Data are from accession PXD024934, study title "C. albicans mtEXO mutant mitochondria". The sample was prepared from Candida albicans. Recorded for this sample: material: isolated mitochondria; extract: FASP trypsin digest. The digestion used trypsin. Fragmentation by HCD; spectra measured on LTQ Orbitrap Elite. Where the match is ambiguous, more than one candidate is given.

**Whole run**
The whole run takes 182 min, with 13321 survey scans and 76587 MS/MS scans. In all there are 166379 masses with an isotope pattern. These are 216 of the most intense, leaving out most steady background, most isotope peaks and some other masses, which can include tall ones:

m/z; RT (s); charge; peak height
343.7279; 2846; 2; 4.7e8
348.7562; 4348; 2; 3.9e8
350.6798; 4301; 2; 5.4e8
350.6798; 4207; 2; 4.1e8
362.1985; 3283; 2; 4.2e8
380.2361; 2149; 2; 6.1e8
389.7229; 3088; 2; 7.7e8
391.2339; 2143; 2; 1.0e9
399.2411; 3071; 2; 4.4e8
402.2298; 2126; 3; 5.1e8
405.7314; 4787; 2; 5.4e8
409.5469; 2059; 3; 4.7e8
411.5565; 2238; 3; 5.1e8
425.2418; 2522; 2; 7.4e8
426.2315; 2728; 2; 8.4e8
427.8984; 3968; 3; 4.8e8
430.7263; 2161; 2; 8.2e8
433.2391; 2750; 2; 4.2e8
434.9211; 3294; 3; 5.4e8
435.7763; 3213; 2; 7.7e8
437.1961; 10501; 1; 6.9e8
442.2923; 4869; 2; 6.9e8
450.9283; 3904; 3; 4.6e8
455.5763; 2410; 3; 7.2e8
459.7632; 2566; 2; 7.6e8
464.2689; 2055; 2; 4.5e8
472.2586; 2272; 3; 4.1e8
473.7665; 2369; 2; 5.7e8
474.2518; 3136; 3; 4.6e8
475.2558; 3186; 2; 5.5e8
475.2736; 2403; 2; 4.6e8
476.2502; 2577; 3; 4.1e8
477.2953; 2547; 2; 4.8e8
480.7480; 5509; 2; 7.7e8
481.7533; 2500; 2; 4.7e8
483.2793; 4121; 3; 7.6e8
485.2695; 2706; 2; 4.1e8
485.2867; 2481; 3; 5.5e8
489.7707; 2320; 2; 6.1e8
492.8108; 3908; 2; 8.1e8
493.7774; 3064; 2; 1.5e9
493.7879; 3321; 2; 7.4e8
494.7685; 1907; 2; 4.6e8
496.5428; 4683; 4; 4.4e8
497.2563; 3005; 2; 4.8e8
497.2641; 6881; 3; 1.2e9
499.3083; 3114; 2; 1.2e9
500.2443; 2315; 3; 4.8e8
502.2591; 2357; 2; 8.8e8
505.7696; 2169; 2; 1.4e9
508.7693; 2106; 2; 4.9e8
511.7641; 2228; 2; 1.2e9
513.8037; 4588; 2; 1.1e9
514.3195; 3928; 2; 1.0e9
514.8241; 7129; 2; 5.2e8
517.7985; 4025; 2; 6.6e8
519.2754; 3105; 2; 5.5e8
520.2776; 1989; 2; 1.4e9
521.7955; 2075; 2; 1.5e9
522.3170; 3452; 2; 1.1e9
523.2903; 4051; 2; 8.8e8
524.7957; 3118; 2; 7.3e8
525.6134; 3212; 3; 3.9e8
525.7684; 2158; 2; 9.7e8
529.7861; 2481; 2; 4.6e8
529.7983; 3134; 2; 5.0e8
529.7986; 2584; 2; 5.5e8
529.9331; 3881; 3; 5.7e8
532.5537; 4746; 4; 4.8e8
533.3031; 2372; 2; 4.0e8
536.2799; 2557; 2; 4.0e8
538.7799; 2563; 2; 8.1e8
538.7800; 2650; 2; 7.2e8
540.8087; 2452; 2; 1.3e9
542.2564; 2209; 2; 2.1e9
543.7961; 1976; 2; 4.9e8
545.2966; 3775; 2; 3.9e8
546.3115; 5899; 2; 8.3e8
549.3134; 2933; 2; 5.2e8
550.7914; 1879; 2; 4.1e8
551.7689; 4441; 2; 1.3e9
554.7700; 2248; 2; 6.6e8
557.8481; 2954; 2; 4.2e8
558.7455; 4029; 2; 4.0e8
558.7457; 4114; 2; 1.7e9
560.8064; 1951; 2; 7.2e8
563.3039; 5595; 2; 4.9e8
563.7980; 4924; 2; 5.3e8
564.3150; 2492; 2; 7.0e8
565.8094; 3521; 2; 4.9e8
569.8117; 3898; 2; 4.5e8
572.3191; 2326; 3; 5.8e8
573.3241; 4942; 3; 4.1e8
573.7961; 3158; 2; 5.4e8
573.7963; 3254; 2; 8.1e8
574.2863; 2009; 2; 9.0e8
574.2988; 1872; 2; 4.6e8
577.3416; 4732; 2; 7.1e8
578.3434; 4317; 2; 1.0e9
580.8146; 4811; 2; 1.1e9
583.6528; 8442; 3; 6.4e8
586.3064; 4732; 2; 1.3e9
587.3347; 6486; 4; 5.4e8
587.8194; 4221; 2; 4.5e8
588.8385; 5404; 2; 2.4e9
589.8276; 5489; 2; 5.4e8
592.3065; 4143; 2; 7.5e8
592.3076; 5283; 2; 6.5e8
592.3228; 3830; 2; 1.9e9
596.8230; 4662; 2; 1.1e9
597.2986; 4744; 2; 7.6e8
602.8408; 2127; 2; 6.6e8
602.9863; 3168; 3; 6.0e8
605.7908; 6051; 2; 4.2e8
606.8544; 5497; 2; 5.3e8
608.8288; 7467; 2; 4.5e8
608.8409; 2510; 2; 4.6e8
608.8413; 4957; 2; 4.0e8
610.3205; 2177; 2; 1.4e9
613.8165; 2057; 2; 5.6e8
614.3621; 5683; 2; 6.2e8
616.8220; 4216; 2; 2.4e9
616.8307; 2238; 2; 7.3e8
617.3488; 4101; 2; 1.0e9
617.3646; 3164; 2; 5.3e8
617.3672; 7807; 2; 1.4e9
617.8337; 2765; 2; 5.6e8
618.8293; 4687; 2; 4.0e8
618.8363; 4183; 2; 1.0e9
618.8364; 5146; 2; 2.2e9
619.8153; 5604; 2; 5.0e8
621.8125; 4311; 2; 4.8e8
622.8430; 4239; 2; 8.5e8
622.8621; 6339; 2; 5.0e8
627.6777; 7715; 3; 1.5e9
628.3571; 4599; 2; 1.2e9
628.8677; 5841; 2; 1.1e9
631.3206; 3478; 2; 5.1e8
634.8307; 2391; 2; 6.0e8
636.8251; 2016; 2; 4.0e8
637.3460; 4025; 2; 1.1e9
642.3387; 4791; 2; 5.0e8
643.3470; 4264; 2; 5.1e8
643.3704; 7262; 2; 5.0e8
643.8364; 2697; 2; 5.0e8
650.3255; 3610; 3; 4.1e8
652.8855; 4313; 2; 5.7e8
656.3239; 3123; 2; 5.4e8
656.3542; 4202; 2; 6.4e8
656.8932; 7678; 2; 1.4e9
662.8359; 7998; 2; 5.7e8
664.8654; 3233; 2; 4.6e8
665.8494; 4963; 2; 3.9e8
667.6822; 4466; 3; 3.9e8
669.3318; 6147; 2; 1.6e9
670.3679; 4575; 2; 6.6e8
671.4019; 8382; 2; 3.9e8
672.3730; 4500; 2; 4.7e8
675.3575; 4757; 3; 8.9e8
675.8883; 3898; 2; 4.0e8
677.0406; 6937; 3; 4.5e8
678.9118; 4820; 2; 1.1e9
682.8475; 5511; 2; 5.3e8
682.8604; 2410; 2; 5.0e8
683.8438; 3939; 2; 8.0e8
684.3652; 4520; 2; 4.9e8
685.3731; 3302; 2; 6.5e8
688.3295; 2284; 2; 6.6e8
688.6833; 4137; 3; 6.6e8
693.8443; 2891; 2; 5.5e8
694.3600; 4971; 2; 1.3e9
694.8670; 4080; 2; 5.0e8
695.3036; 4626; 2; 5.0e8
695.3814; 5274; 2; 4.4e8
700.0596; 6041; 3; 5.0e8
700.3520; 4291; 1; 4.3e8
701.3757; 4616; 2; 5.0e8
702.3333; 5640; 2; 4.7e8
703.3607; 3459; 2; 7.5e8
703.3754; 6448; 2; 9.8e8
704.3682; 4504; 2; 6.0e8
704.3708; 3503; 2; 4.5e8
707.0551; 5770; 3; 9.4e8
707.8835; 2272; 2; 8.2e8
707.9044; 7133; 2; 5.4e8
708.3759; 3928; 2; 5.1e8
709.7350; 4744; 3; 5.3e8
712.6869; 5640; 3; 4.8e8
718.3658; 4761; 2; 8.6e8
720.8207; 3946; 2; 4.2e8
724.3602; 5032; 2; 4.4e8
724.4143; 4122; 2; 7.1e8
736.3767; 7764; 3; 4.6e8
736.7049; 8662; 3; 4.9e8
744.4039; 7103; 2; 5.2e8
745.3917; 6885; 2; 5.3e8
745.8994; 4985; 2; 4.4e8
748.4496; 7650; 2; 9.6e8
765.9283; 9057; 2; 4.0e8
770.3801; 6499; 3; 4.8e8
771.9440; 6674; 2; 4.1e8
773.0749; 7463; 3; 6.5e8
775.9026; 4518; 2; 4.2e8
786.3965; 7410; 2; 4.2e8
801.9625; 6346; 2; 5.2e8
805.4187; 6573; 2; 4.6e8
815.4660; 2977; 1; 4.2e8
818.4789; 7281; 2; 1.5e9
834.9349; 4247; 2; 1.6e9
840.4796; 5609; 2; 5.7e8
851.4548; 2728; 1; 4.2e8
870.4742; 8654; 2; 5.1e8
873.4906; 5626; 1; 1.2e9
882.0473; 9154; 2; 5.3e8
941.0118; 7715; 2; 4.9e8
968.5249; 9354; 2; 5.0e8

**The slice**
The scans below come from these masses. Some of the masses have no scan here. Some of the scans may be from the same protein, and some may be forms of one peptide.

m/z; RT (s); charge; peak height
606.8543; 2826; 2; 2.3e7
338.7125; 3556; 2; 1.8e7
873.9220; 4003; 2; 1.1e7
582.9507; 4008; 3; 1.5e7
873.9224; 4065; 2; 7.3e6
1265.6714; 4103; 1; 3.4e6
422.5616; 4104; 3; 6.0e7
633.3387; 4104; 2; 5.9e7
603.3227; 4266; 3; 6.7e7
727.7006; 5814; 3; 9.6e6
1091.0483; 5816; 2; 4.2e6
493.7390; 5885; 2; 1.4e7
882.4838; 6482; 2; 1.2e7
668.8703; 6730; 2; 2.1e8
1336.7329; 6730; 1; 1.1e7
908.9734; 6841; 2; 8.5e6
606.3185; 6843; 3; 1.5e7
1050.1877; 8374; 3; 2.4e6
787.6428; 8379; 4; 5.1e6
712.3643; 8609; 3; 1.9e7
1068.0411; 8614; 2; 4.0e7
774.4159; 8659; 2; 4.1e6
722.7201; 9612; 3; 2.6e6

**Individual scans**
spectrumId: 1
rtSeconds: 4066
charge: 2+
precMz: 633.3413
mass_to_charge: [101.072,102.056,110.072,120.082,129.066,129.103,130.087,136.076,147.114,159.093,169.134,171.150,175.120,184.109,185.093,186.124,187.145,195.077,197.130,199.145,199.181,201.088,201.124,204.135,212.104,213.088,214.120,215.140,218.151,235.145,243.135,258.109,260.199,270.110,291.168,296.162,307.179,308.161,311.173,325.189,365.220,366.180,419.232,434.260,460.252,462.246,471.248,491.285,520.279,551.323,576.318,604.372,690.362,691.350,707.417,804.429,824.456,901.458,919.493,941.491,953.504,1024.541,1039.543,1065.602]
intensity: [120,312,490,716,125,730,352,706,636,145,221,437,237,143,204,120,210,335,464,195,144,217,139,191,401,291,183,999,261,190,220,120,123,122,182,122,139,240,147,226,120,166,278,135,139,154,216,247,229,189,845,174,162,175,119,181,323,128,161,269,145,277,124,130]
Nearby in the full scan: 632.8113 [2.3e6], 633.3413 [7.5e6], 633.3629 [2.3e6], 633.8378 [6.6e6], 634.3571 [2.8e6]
Peak assignments:
mz,ion
576.318,y5
129.103,y1-H2O
120.082,Imm-F
147.114,y1
110.072,Imm-H
212.104,b2
130.087,y1-NH3
195.077,b2-NH3
941.491,y8
218.151,y2
308.161,b3-NH3
325.189,b3
471.248,y8++
804.429,y7
691.350,y6
366.180,internal-HID
690.362,b6
462.246,b4
184.109,a2
307.179,b3-H2O
201.124,y2-NH3
901.458,b8
365.220,y3
Suggested sequence: NPLHIDPNFAK
Chance of being right: 0.99
From: Peroxisomal hydratase-dehydrogenase-epimerase (FOX2, A0A1D8PJ13)
Probably mixed in: EIAEGYLGSTVK [z=2] - b2 243.135, y4 434.260, y5 491.285, y6 604.372, y8 824.456, y9 953.504, y10 1024.541

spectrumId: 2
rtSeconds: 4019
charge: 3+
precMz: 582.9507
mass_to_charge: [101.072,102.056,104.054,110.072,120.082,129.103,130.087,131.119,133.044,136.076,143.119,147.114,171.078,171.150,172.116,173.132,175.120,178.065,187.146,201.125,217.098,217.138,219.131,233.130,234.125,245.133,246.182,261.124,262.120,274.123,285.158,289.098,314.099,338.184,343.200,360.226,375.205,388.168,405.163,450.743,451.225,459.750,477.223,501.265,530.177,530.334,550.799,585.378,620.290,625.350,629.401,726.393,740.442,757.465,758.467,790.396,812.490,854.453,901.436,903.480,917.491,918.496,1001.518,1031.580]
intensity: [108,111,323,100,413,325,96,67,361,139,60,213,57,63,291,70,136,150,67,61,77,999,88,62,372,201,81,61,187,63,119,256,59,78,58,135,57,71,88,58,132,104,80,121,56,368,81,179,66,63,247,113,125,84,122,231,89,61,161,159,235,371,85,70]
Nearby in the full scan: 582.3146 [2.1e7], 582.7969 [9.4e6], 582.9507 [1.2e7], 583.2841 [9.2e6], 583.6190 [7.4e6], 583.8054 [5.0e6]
Peak assignments:
mz,ion
120.082,Imm-F
175.120,y1
501.265,y8++
726.393,y6
102.056,a1
101.072,Imm-Q
110.072,Imm-H
1001.518,y8
550.799,y9++
625.350,y5
854.453,y7
314.099,b3-H2O
530.177,b5-H2O
Suggested sequence: ESDDTVVFQTHVVDR
Chance of being right: 0.90
From: Peroxisomal hydratase-dehydrogenase-epimerase (FOX2, A0A1D8PJ13)
Probably mixed in: NFIGLTQDEK [z=2] - y1 147.114, b2 262.120, b3 375.205, y5 620.290, y7 790.396, y8 903.480

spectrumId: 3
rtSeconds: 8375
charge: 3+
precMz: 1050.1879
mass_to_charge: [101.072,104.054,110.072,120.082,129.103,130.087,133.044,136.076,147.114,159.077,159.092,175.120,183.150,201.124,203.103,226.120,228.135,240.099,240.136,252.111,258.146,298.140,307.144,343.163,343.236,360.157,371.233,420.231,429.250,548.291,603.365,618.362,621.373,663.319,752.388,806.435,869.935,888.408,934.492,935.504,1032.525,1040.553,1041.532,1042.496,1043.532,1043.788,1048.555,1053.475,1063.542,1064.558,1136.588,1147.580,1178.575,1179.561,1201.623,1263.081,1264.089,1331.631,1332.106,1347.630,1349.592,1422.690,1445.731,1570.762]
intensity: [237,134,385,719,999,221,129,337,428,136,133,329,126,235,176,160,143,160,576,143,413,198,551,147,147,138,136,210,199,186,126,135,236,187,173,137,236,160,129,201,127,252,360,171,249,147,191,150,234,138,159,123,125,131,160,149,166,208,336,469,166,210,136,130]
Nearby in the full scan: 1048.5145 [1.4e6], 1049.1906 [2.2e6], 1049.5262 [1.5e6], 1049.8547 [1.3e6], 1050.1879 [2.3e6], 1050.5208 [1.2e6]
Peak assignments:
mz,ion
129.103,y1-H2O
120.082,Imm-F
240.136,b3-H2O
307.144,y2
1347.630,y11
147.114,y1
258.146,b3
110.072,Imm-H
101.072,Imm-Q
621.373,b6
201.124,internal-TV
1063.542,b10
130.087,y1-NH3
420.231,y3
1422.690,b13
1331.631,y22++
663.319,y5
548.291,y4
1263.081,y21++
343.236,a4
252.111,internal-HN
371.233,b4
159.077,b2
104.054,Imm-M
133.044,Imm-C(cam)
1032.525,y8
603.365,b6-H2O
Suggested sequence: GTVLLHNAQEMLDFTKGEEQQLDQLC[+57.0215]K as its M+3 isotope
Chance of being right: 0.65
Lower-ranked matches: GTVLLHN[+0.9840]AQEMLDFTKGEEQQLDQLC[+57.0215]K as its M+2 isotope, 0.25; GTVLLHNAQ[+0.9840]EMLDFTKGEEQQLDQLC[+57.0215]K as its M+2 isotope, 0.10
From: CCT-theta (CCT8, Q5AB74)

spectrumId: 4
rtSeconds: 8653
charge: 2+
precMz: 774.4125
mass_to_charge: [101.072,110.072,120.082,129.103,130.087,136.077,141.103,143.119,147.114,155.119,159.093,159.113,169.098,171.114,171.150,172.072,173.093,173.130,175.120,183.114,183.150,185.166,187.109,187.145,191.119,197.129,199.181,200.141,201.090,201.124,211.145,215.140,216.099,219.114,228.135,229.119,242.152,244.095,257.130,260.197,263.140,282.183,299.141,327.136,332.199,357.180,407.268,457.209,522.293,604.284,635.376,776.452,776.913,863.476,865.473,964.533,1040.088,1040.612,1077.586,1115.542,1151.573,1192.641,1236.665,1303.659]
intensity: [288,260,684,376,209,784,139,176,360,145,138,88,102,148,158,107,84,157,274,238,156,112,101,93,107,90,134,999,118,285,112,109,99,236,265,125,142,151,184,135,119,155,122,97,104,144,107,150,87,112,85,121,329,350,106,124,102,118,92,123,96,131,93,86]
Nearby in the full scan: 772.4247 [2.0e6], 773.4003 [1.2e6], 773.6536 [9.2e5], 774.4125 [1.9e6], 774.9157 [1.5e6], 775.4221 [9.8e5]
Peak assignments:
mz,ion
200.141,a2
120.082,Imm-F
129.103,y1-H2O
147.114,y1
863.476,y7
101.072,Imm-Q
228.135,b2
130.087,y1-NH3
357.180,internal-IQD
260.197,y2
1192.641,y10
964.533,y8
604.284,internal-PMIDF
407.268,y3
1077.586,y9
522.293,y4
1303.659,y11-NH3
635.376,y5
Suggested sequence: NIQDLTPMIDFIK
Chance of being right: 0.99
From: nitric oxide dioxygenase (YHB5, Q59MV6)

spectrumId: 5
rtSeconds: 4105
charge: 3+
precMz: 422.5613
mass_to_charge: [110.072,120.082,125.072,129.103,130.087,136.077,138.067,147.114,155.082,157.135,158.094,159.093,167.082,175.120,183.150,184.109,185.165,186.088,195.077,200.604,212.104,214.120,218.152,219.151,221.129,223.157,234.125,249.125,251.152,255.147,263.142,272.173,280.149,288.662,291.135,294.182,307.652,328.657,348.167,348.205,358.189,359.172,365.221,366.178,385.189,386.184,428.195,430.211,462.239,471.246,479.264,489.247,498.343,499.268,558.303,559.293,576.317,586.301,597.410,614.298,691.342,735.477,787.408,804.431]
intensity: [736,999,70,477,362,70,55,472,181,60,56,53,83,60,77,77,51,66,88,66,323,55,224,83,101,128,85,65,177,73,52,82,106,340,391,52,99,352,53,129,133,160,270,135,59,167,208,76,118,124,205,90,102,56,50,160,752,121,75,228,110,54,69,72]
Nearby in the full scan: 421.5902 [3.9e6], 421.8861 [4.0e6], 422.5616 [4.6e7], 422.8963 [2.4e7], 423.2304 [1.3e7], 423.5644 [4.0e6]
The same neutral mass as scan 1, in a different charge state. Shared peaks include scan 1's b2, y1, y2, y3, y5, y6, y7 and y8++.
Peak assignments:
mz,ion
120.082,Imm-F
576.317,y5
110.072,Imm-H
129.103,y1-H2O
147.114,y1
130.087,y1-NH3
288.662,y5++
212.104,b2
365.221,y3
218.152,y2
479.264,y4
251.152,internal-LH
559.293,y5-NH3
359.172,internal-PNF
366.178,internal-HID
348.205,internal-PLH
223.157,internal-LH-CO
471.246,y8++
462.239,y4-NH3
691.342,y6
280.149,y5-NH3++
195.077,b2-NH3
184.109,a2
430.211,internal-PNFA
804.431,y7
787.408,b7
558.303,b5-NH3
Suggested sequence: NPLHIDPNFAK
Chance of being right: 0.99
From: Peroxisomal hydratase-dehydrogenase-epimerase (FOX2, A0A1D8PJ13)

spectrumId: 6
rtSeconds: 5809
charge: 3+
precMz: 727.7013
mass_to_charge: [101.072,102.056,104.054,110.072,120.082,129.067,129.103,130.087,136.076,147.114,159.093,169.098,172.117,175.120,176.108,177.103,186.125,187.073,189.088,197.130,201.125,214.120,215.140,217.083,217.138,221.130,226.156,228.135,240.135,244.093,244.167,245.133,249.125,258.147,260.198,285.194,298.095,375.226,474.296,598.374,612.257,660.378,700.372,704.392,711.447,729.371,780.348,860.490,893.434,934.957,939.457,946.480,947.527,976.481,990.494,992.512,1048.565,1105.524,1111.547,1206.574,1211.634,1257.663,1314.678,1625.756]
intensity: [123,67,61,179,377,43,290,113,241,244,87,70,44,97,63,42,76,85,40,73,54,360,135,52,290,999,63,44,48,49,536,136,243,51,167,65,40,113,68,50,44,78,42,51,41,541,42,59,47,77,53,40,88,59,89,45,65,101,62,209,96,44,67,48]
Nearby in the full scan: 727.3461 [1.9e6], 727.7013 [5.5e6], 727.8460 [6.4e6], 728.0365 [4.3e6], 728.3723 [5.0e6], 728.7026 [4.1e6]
Peak assignments:
mz,ion
244.167,y2
120.082,Imm-F
214.120,b3
129.103,y1-H2O
147.114,y1
110.072,Imm-H
130.087,y1-NH3
934.957,y17++
186.125,a3
102.056,Imm-E
1314.678,y12
226.156,y2-H2O
976.481,y8
258.147,internal-VSA
240.135,internal-VSA-H2O
1257.663,y11
700.372,y6
Suggested sequence: GGVVSAVC[+57.0215]HGPAIFENLNDPK
Chance of being right: 0.90
From: Glyoxalase 3 (GLX3, Q5AF03)
Probably mixed in: TFTDSNEWVDLK [z=2] - b2 249.125, y2 260.198, y3 375.226, y4 474.296, y5 660.378, y8 990.494, y9 1105.524, y10 1206.574

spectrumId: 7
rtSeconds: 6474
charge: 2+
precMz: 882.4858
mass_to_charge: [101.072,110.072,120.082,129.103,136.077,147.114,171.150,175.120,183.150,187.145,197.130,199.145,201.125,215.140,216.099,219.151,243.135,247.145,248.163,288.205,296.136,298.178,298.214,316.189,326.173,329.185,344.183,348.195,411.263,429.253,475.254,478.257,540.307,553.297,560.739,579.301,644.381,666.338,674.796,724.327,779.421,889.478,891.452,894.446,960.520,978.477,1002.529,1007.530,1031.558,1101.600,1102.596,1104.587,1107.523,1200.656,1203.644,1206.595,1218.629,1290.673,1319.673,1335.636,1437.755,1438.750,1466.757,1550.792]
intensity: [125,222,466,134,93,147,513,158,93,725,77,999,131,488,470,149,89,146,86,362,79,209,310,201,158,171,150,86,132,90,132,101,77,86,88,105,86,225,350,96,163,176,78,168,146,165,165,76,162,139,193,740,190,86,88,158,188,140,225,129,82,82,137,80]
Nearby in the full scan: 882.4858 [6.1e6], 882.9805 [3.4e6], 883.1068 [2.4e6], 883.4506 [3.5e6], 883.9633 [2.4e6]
Peak assignments:
mz,ion
199.145,b2
1104.587,y10
171.150,a2
120.082,Imm-F
298.214,b3
1319.673,y12
666.338,y6
1218.629,y11
894.446,y8
779.421,y7
326.173,internal-PID
147.114,y1
1466.757,y13
129.103,y1-H2O
579.301,y5
478.257,y4
248.163,y2
348.195,internal-VFT
1007.530,y9
Suggested sequence: VVVFTNPIDISTTETK
Chance of being right: 0.90
From: CCT-theta (CCT8, Q5AB74)

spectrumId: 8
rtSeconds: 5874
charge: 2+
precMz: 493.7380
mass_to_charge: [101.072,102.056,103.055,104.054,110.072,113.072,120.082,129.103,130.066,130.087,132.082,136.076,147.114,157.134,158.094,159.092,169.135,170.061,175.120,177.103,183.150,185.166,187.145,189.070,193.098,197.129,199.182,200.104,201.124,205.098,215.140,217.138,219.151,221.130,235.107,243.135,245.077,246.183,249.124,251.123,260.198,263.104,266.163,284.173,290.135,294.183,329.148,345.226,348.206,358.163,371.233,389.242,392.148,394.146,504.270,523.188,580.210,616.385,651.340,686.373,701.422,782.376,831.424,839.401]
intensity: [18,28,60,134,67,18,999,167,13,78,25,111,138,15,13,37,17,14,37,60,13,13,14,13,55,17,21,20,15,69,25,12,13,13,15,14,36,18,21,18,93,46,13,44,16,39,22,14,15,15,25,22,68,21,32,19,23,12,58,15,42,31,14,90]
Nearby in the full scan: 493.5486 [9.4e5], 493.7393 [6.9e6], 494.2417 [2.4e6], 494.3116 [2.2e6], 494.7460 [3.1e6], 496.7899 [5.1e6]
Peak assignments:
mz,ion
120.082,Imm-F
129.103,y1-H2O
147.114,y1
104.054,Imm-M
260.198,y2
839.401,y7
130.087,y1-NH3
205.098,b2
392.148,internal-FDE
177.103,a2
651.340,y5
263.104,internal-FD
245.077,internal-DE
504.270,y4
782.376,y6
102.056,Imm-E
371.233,y3-H2O
215.140,internal-EI-CO
389.242,y3
394.146,internal-MFD
523.188,internal-MFDE
358.163,internal-DEI
243.135,internal-EI
189.070,internal-GM
Suggested sequence: FGMFDEIK
Chance of being right: 0.99
From: Peroxisomal hydratase-dehydrogenase-epimerase (FOX2, A0A1D8PJ13)

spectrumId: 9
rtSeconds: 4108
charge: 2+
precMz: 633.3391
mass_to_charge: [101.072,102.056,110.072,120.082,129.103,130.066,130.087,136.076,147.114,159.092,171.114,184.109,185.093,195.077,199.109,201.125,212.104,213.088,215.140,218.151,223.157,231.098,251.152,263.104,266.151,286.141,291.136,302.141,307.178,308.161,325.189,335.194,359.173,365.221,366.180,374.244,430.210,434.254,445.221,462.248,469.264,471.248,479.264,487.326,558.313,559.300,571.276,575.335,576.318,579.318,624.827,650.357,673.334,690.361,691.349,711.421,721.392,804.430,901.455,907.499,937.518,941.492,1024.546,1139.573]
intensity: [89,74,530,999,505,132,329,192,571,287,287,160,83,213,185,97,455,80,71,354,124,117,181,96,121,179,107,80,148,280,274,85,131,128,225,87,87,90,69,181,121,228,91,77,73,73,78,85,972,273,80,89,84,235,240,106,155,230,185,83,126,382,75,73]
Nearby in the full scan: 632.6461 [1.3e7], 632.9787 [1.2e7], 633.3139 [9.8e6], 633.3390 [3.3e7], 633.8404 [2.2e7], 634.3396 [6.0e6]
Same neutral mass as scan 5, at another charge and at about the same time. Shared peaks include scan 5's y1, y2, y3, y4, y5, y6, y7 and y8++.
Peak assignments:
mz,ion
120.082,Imm-F
576.318,y5
147.114,y1
110.072,Imm-H
129.103,y1-H2O
212.104,b2
941.492,y8
218.151,y2
130.087,y1-NH3
308.161,b3-NH3
325.189,b3
691.349,y6
690.361,b6
804.430,y7
471.248,y8++
366.180,internal-HID
195.077,b2-NH3
901.455,b8
462.248,b4
251.152,internal-LH
184.109,a2
307.178,b3-H2O
359.173,internal-PNF
365.221,y3
223.157,internal-LH-CO
201.125,y2-NH3
479.264,y4
434.254,a4
430.210,internal-PNFA
575.335,b5
673.334,b6-NH3
185.093,internal-DP-CO
213.088,internal-DP
624.827,prec-NH3++
445.221,b4-NH3
Suggested sequence: NPLHIDPNFAK
Chance of being right: 0.99
From: Peroxisomal hydratase-dehydrogenase-epimerase (FOX2, A0A1D8PJ13)
Probably mixed in: TPTEAAWDSPESHIGVAK [z=3] - b2 199.109, y4 374.244, y5 487.326, b6 571.276, y7 711.421, y9 937.518, y10 1024.546, y11 1139.573

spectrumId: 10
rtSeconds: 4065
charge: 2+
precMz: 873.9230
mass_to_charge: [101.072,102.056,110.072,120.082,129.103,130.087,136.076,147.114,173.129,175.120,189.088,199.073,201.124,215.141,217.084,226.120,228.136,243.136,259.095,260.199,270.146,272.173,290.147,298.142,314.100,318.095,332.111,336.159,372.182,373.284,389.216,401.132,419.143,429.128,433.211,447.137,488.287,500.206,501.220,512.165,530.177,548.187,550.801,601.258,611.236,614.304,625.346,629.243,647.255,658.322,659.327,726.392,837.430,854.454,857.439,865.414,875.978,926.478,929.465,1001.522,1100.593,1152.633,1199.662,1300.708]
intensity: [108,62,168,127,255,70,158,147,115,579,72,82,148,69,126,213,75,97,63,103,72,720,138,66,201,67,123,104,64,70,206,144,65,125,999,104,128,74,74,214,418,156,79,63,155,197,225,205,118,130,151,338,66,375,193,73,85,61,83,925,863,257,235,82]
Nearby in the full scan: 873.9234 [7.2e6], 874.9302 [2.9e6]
The same neutral mass as scan 2, in a different charge state. Shared peaks include that scan's y1, y5, y6, y7, y8 and y9++.
Peak assignments:
mz,ion
1001.522,y8
1100.593,y9
175.120,y1
530.177,b5-H2O
854.454,y7
726.392,y6
1199.662,y10
625.346,y5
389.216,y3
629.243,b6-H2O
314.100,b3-H2O
110.072,Imm-H
548.187,b5
201.124,internal-TV
290.147,y2
488.287,y4
120.082,Imm-F
217.084,b2
429.128,b4-H2O
332.111,b3
647.255,b6
173.129,internal-TV-CO
101.072,Imm-Q
447.137,b4
199.073,b2-H2O
1300.708,y11
550.801,y9++
865.414,prec-NH3++
189.088,a2
318.095,internal-SDD
837.430,y7-NH3
419.143,a4
102.056,a1
Suggested sequence: ESDDTVVFQTHVVDR
Chance of being right: 0.99
From: Peroxisomal hydratase-dehydrogenase-epimerase (FOX2, A0A1D8PJ13)

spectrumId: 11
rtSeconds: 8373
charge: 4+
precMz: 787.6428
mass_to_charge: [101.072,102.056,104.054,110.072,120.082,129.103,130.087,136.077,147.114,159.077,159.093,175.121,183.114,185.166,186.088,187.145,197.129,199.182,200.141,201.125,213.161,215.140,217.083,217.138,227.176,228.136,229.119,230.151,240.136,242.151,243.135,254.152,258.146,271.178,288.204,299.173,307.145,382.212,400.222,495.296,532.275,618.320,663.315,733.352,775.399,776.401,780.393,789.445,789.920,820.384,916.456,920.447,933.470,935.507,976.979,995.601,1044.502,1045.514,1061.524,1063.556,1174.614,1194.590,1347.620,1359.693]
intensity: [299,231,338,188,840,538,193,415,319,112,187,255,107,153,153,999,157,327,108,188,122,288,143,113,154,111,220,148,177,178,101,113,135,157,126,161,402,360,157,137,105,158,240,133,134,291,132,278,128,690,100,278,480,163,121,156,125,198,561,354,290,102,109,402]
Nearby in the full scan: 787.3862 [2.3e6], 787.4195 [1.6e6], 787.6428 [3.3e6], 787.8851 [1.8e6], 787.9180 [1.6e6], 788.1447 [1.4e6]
Peak assignments:
mz,ion
120.082,Imm-F
129.103,y1-H2O
307.145,y2
1063.556,b10
104.054,Imm-M
147.114,y1
101.072,Imm-Q
776.401,y6
663.315,y5
102.056,Imm-E
130.087,y1-NH3
110.072,Imm-H
240.136,b3-H2O
230.151,a3
258.146,b3
159.077,b2
1347.620,y11
1194.590,b11
Suggested sequence: GTVLLHNAQEMLDFTKGEEQQLDQLC[+57.0215]K as its M+2 isotope
Chance of being right: 0.90
From: CCT-theta (CCT8, Q5AB74)

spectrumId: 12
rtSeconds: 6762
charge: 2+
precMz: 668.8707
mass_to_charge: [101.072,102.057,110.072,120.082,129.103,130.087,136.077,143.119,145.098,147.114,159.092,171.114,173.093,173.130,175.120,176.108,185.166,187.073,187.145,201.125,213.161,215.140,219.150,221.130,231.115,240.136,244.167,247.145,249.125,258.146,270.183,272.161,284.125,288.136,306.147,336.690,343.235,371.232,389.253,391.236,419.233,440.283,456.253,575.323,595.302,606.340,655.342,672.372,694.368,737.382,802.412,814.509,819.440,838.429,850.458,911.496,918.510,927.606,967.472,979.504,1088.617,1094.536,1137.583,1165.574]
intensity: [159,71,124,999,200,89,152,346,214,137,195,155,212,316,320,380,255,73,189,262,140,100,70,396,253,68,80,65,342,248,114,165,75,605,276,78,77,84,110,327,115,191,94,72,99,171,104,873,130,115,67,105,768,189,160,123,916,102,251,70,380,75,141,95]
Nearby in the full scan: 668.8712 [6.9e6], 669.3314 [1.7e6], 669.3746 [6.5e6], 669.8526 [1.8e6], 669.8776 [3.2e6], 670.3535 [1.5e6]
Peak assignments:
mz,ion
120.082,Imm-F
918.510,y8
672.372,y6
819.440,b8
288.136,b3-H2O
221.130,a2
1088.617,y10
143.119,internal-GI-CO
249.125,b2
391.236,a4
175.120,y1
306.147,b3
185.166,internal-IV-CO
231.115,b2-H2O
187.145,internal-TL-CO
272.161,internal-TGI
171.114,internal-GI
213.161,internal-IV
419.233,b4
270.183,internal-GIV
389.253,y3
655.342,y6-NH3
215.140,internal-TL
371.232,internal-TGIV
336.690,y6++
284.125,internal-PGE
187.073,internal-GE
575.323,y5
102.057,Imm-E
219.150,internal-VF-CO
802.412,y7-NH3
247.145,internal-VF
Suggested sequence: FTGIVFPGETLR
Chance of being right: 0.99
From: Peroxisomal hydratase-dehydrogenase-epimerase (FOX2, A0A1D8PJ13)
Probably mixed in: TAADEGVVSFWR [z=2] - b2 173.093, y4 595.302, y5 694.368, y7 850.458, y8 979.504, y9 1094.536, y10 1165.574

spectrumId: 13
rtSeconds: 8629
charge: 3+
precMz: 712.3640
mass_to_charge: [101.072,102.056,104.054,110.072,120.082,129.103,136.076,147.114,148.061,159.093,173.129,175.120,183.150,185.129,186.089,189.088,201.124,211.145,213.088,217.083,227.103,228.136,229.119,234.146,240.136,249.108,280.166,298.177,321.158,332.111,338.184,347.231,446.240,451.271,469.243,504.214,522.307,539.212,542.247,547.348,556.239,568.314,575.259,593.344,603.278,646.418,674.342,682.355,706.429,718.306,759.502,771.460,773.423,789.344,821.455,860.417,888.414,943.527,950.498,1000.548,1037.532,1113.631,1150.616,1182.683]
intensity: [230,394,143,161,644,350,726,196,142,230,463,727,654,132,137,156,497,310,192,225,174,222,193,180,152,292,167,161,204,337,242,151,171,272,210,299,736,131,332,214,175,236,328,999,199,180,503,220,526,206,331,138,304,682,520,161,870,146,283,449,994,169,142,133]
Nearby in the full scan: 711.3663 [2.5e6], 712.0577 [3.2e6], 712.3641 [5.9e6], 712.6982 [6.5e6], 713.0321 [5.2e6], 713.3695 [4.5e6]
Peak assignments:
mz,ion
593.344,y5
1037.532,y9
888.414,b8
522.307,y4
175.120,y1
136.076,Imm-Y
789.344,b7
706.429,y6
821.455,y7
102.056,Imm-E
332.111,internal-SED
542.247,internal-PISED
504.214,internal-PDYQ
950.498,y8
451.271,y3
338.184,y2
101.072,Imm-Q
718.306,internal-PDYQVD
321.158,y2-NH3
603.278,internal-PDYQV
280.166,internal-PIS-H2O
860.417,a8
298.177,internal-PIS
1150.616,y10
Suggested sequence: APDYQVDVPISEDLAALYR
Chance of being right: 0.99
From: Peroxisomal hydratase-dehydrogenase-epimerase (FOX2, A0A1D8PJ13)

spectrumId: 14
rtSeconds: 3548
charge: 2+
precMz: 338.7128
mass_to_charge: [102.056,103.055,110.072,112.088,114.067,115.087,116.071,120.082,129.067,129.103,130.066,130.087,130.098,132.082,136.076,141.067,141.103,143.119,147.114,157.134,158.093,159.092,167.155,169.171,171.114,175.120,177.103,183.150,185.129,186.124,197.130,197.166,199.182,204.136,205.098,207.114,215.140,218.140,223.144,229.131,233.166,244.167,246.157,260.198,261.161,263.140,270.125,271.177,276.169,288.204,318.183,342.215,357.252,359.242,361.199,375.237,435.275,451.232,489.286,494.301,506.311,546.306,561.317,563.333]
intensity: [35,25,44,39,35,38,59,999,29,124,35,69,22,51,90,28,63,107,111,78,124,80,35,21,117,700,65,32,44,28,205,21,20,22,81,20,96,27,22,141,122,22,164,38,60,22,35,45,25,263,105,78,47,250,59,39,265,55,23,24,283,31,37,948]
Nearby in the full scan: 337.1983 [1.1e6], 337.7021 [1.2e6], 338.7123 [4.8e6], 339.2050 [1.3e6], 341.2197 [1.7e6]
Peak assignments: no assignments
Suggested sequence: unknown

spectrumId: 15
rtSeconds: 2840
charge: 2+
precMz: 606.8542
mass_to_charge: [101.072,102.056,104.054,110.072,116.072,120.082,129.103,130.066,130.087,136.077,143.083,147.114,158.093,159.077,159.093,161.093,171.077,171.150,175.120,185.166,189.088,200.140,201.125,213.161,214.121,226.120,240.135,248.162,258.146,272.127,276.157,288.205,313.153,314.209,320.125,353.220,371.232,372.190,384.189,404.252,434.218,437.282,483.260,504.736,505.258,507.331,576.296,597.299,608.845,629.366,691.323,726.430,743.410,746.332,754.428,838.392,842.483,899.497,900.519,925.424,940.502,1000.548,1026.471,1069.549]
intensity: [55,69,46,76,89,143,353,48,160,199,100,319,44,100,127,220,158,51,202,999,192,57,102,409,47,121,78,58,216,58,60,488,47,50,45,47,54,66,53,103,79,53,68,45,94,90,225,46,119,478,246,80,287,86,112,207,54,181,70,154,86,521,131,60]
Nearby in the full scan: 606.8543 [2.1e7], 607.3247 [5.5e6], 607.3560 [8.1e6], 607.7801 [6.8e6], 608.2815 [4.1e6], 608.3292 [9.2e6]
Peak assignments:
mz,ion
185.166,a2
1000.548,y10
629.366,y6
213.161,b2
129.103,y1-H2O
147.114,y1
743.410,y7
258.146,internal-VTG
899.497,y9
130.087,y1-NH3
404.252,y4
240.135,internal-VTG-H2O
483.260,internal-PQSAV
372.190,internal-TGVN
101.072,Imm-Q
842.483,y8
371.232,b4
384.189,internal-PQSA
314.209,b3
313.153,internal-PQS
353.220,b4-H2O
Suggested sequence: IVTGVNPQSAVK
Chance of being right: 0.99
From: Glyoxalase 3 (GLX3, Q5AF03)
Probably mixed in: TSTSFDAAMQR [z=2] - y1 175.120, b2 189.088, y3 434.218, y4 505.258, y5 576.296, y6 691.323, y7 838.392, y8 925.424, y9 1026.471

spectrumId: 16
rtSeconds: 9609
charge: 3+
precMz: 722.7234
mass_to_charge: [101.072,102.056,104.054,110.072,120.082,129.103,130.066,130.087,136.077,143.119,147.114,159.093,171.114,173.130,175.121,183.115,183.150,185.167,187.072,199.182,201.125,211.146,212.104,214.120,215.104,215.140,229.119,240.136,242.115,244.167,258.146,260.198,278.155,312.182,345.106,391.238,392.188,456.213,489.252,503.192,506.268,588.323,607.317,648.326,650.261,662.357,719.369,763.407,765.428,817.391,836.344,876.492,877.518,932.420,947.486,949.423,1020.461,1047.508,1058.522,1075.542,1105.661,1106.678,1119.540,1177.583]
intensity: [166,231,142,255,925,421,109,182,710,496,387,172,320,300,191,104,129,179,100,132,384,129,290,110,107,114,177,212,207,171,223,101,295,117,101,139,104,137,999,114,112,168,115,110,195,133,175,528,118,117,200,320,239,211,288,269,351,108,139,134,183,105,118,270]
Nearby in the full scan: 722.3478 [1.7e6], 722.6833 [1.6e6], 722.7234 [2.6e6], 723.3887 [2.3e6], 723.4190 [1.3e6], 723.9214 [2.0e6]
Peak assignments:
mz,ion
120.082,Imm-F
763.407,b7
129.103,y1-H2O
147.114,y1
876.492,b8
278.155,y2
1177.583,b11
102.056,Imm-E
130.087,y1-NH3
104.054,Imm-M
391.238,y3
607.317,y5
506.268,y4
Suggested sequence: KITGFTDIGEDILGVTDIMK
Chance of being right: 0.90
From: Glyoxalase 3 (GLX3, Q5AF03)
Probably mixed in: GISIQGEVGVDFPK [z=2] - b2 171.114, y2 244.167, b3 258.146, y6 662.357, y9 947.486, y10 1075.542

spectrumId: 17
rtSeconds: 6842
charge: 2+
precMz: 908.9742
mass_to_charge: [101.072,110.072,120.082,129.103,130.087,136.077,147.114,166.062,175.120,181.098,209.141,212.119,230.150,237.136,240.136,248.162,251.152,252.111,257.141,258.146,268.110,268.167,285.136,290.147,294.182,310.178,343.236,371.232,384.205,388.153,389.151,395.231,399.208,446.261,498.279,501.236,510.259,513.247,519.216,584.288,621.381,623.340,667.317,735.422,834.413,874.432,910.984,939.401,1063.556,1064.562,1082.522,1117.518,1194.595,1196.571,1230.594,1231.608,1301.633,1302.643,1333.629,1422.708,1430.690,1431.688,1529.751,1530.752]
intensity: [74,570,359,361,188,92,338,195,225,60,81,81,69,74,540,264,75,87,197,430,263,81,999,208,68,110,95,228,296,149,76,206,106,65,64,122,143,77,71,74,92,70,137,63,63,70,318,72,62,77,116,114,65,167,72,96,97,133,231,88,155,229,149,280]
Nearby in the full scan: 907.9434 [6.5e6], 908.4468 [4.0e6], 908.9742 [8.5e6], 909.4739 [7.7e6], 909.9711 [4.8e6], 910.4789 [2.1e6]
Peak assignments:
mz,ion
110.072,Imm-H
240.136,b3-H2O
258.146,b3
129.103,y1-H2O
120.082,Imm-F
147.114,y1
248.162,y2
1333.629,y11
371.232,b4
395.231,y3
130.087,y1-NH3
1196.571,y10
510.259,y4
667.317,y11++
1082.522,y9
343.236,a4
621.381,b6
1422.708,b13
252.111,internal-HN
1064.562,b10 13C
389.151,internal-QEM
251.152,internal-LH
101.072,Imm-Q
623.340,y5
230.150,a3
1194.595,b11
735.422,b7
1063.556,b10
Suggested sequence: GTVLLHNAQEMLDFTK
Chance of being right: 0.99
From: CCT-theta (CCT8, Q5AB74)
Probably mixed in: FHVEALNELLENDDR [z=2] - y1 175.120, b2 285.136, y2 290.147, b3 384.205, b4 513.247, y4 519.216, b5 584.288, y7 874.432, y9 1117.518, y11 1301.633, y12 1430.690, y13 1529.751

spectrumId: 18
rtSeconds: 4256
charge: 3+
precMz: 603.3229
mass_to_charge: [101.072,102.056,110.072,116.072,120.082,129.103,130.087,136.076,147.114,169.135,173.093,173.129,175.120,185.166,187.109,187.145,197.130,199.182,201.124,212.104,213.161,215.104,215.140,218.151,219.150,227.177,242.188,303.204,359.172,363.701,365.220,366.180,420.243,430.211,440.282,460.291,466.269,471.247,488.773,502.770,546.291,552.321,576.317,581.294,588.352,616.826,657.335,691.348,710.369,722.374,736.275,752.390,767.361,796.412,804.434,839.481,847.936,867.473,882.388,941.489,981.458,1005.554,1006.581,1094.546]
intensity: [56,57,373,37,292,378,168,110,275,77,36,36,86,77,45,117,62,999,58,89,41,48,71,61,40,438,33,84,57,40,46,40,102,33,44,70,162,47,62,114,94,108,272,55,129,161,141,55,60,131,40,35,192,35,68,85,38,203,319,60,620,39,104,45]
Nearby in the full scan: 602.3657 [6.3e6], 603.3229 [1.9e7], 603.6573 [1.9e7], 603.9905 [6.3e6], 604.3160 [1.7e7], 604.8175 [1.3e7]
Compared with scan 1, the neutral mass is about 542.28 Da heavier. Recurring here: that scan's y1, y2, y3, y5, y6, y7, y8 and y8++. Shifted by that mass: scan 1's b3 to 867.473 (b8 here).
Peak assignments:
mz,ion
129.103,y1-H2O
110.072,Imm-H
120.082,Imm-F
147.114,y1
576.317,y5
867.473,b8
130.087,y1-NH3
616.826,b11++
657.335,b6
722.374,b13++
187.145,a2
502.770,b9++
839.481,a8
215.140,b2
804.434,y7
197.130,b2-H2O
218.151,y2
941.489,y8
201.124,y2-NH3
359.172,internal-PNF
691.348,y6
471.247,y8++
365.220,y3
366.180,internal-HID
847.936,y15++
430.211,internal-PNFA
Suggested sequence: LTGDRNPLHIDPNFAK
Chance of being right: 0.99
From: Peroxisomal hydratase-dehydrogenase-epimerase (FOX2, A0A1D8PJ13)
Probably mixed in: LIVDGEDYGVK [z=2] - b2 227.177, y3 303.204, y4 466.269, y5 581.294, y7 767.361, y8 882.388, y9 981.458, y10 1094.546

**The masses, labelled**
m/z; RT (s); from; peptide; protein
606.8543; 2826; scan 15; IVTGVNPQSAVK; GLX3
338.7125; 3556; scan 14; unknown; -
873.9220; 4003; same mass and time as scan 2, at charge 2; ESDDTVVFQTHVVDR; FOX2
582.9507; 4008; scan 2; ESDDTVVFQTHVVDR; FOX2
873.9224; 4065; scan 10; ESDDTVVFQTHVVDR; FOX2
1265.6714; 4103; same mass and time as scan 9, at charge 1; NPLHIDPNFAK; FOX2
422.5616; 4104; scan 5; NPLHIDPNFAK; FOX2
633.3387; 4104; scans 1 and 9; NPLHIDPNFAK; FOX2
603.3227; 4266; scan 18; LTGDRNPLHIDPNFAK; FOX2
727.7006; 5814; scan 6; GGVVSAVC[+57.0215]HGPAIFENLNDPK; GLX3
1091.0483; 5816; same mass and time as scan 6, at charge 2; GGVVSAVC[+57.0215]HGPAIFENLNDPK; GLX3
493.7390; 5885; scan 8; FGMFDEIK; FOX2
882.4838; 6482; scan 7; VVVFTNPIDISTTETK; CCT8
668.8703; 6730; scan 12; FTGIVFPGETLR; FOX2
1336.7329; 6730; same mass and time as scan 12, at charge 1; FTGIVFPGETLR; FOX2
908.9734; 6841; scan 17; GTVLLHNAQEMLDFTK; CCT8
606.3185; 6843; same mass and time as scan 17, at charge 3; GTVLLHNAQEMLDFTK; CCT8
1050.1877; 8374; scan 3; GTVLLHNAQEMLDFTKGEEQQLDQLC[+57.0215]K as its M+3 isotope (uncertain); CCT8
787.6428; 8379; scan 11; GTVLLHNAQEMLDFTKGEEQQLDQLC[+57.0215]K as its M+2 isotope; CCT8
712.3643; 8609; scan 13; APDYQVDVPISEDLAALYR; FOX2
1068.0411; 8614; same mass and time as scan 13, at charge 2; APDYQVDVPISEDLAALYR; FOX2
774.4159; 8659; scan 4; NIQDLTPMIDFIK; YHB5
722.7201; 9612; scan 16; KITGFTDIGEDILGVTDIMK; GLX3

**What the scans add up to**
- Scans 1, 2, 5, 8, 9, 10, 12, 13 and 18: 6 peptides of Peroxisomal hydratase-dehydrogenase-epimerase (FOX2, A0A1D8PJ13). These scans cover residues 786-820, 846-853, 856-867 and 873-887 of its 906 residues.
- Scans 3, 7, 11 and 17: 3 peptides of CCT-theta (CCT8, Q5AB74). These scans cover residues 235-277 of its 540 residues.
- Scans 6, 15 and 16: 3 peptides of Glyoxalase 3 (GLX3, Q5AF03). These scans cover residues 129-149, 159-178 and 213-224 of its 236 residues.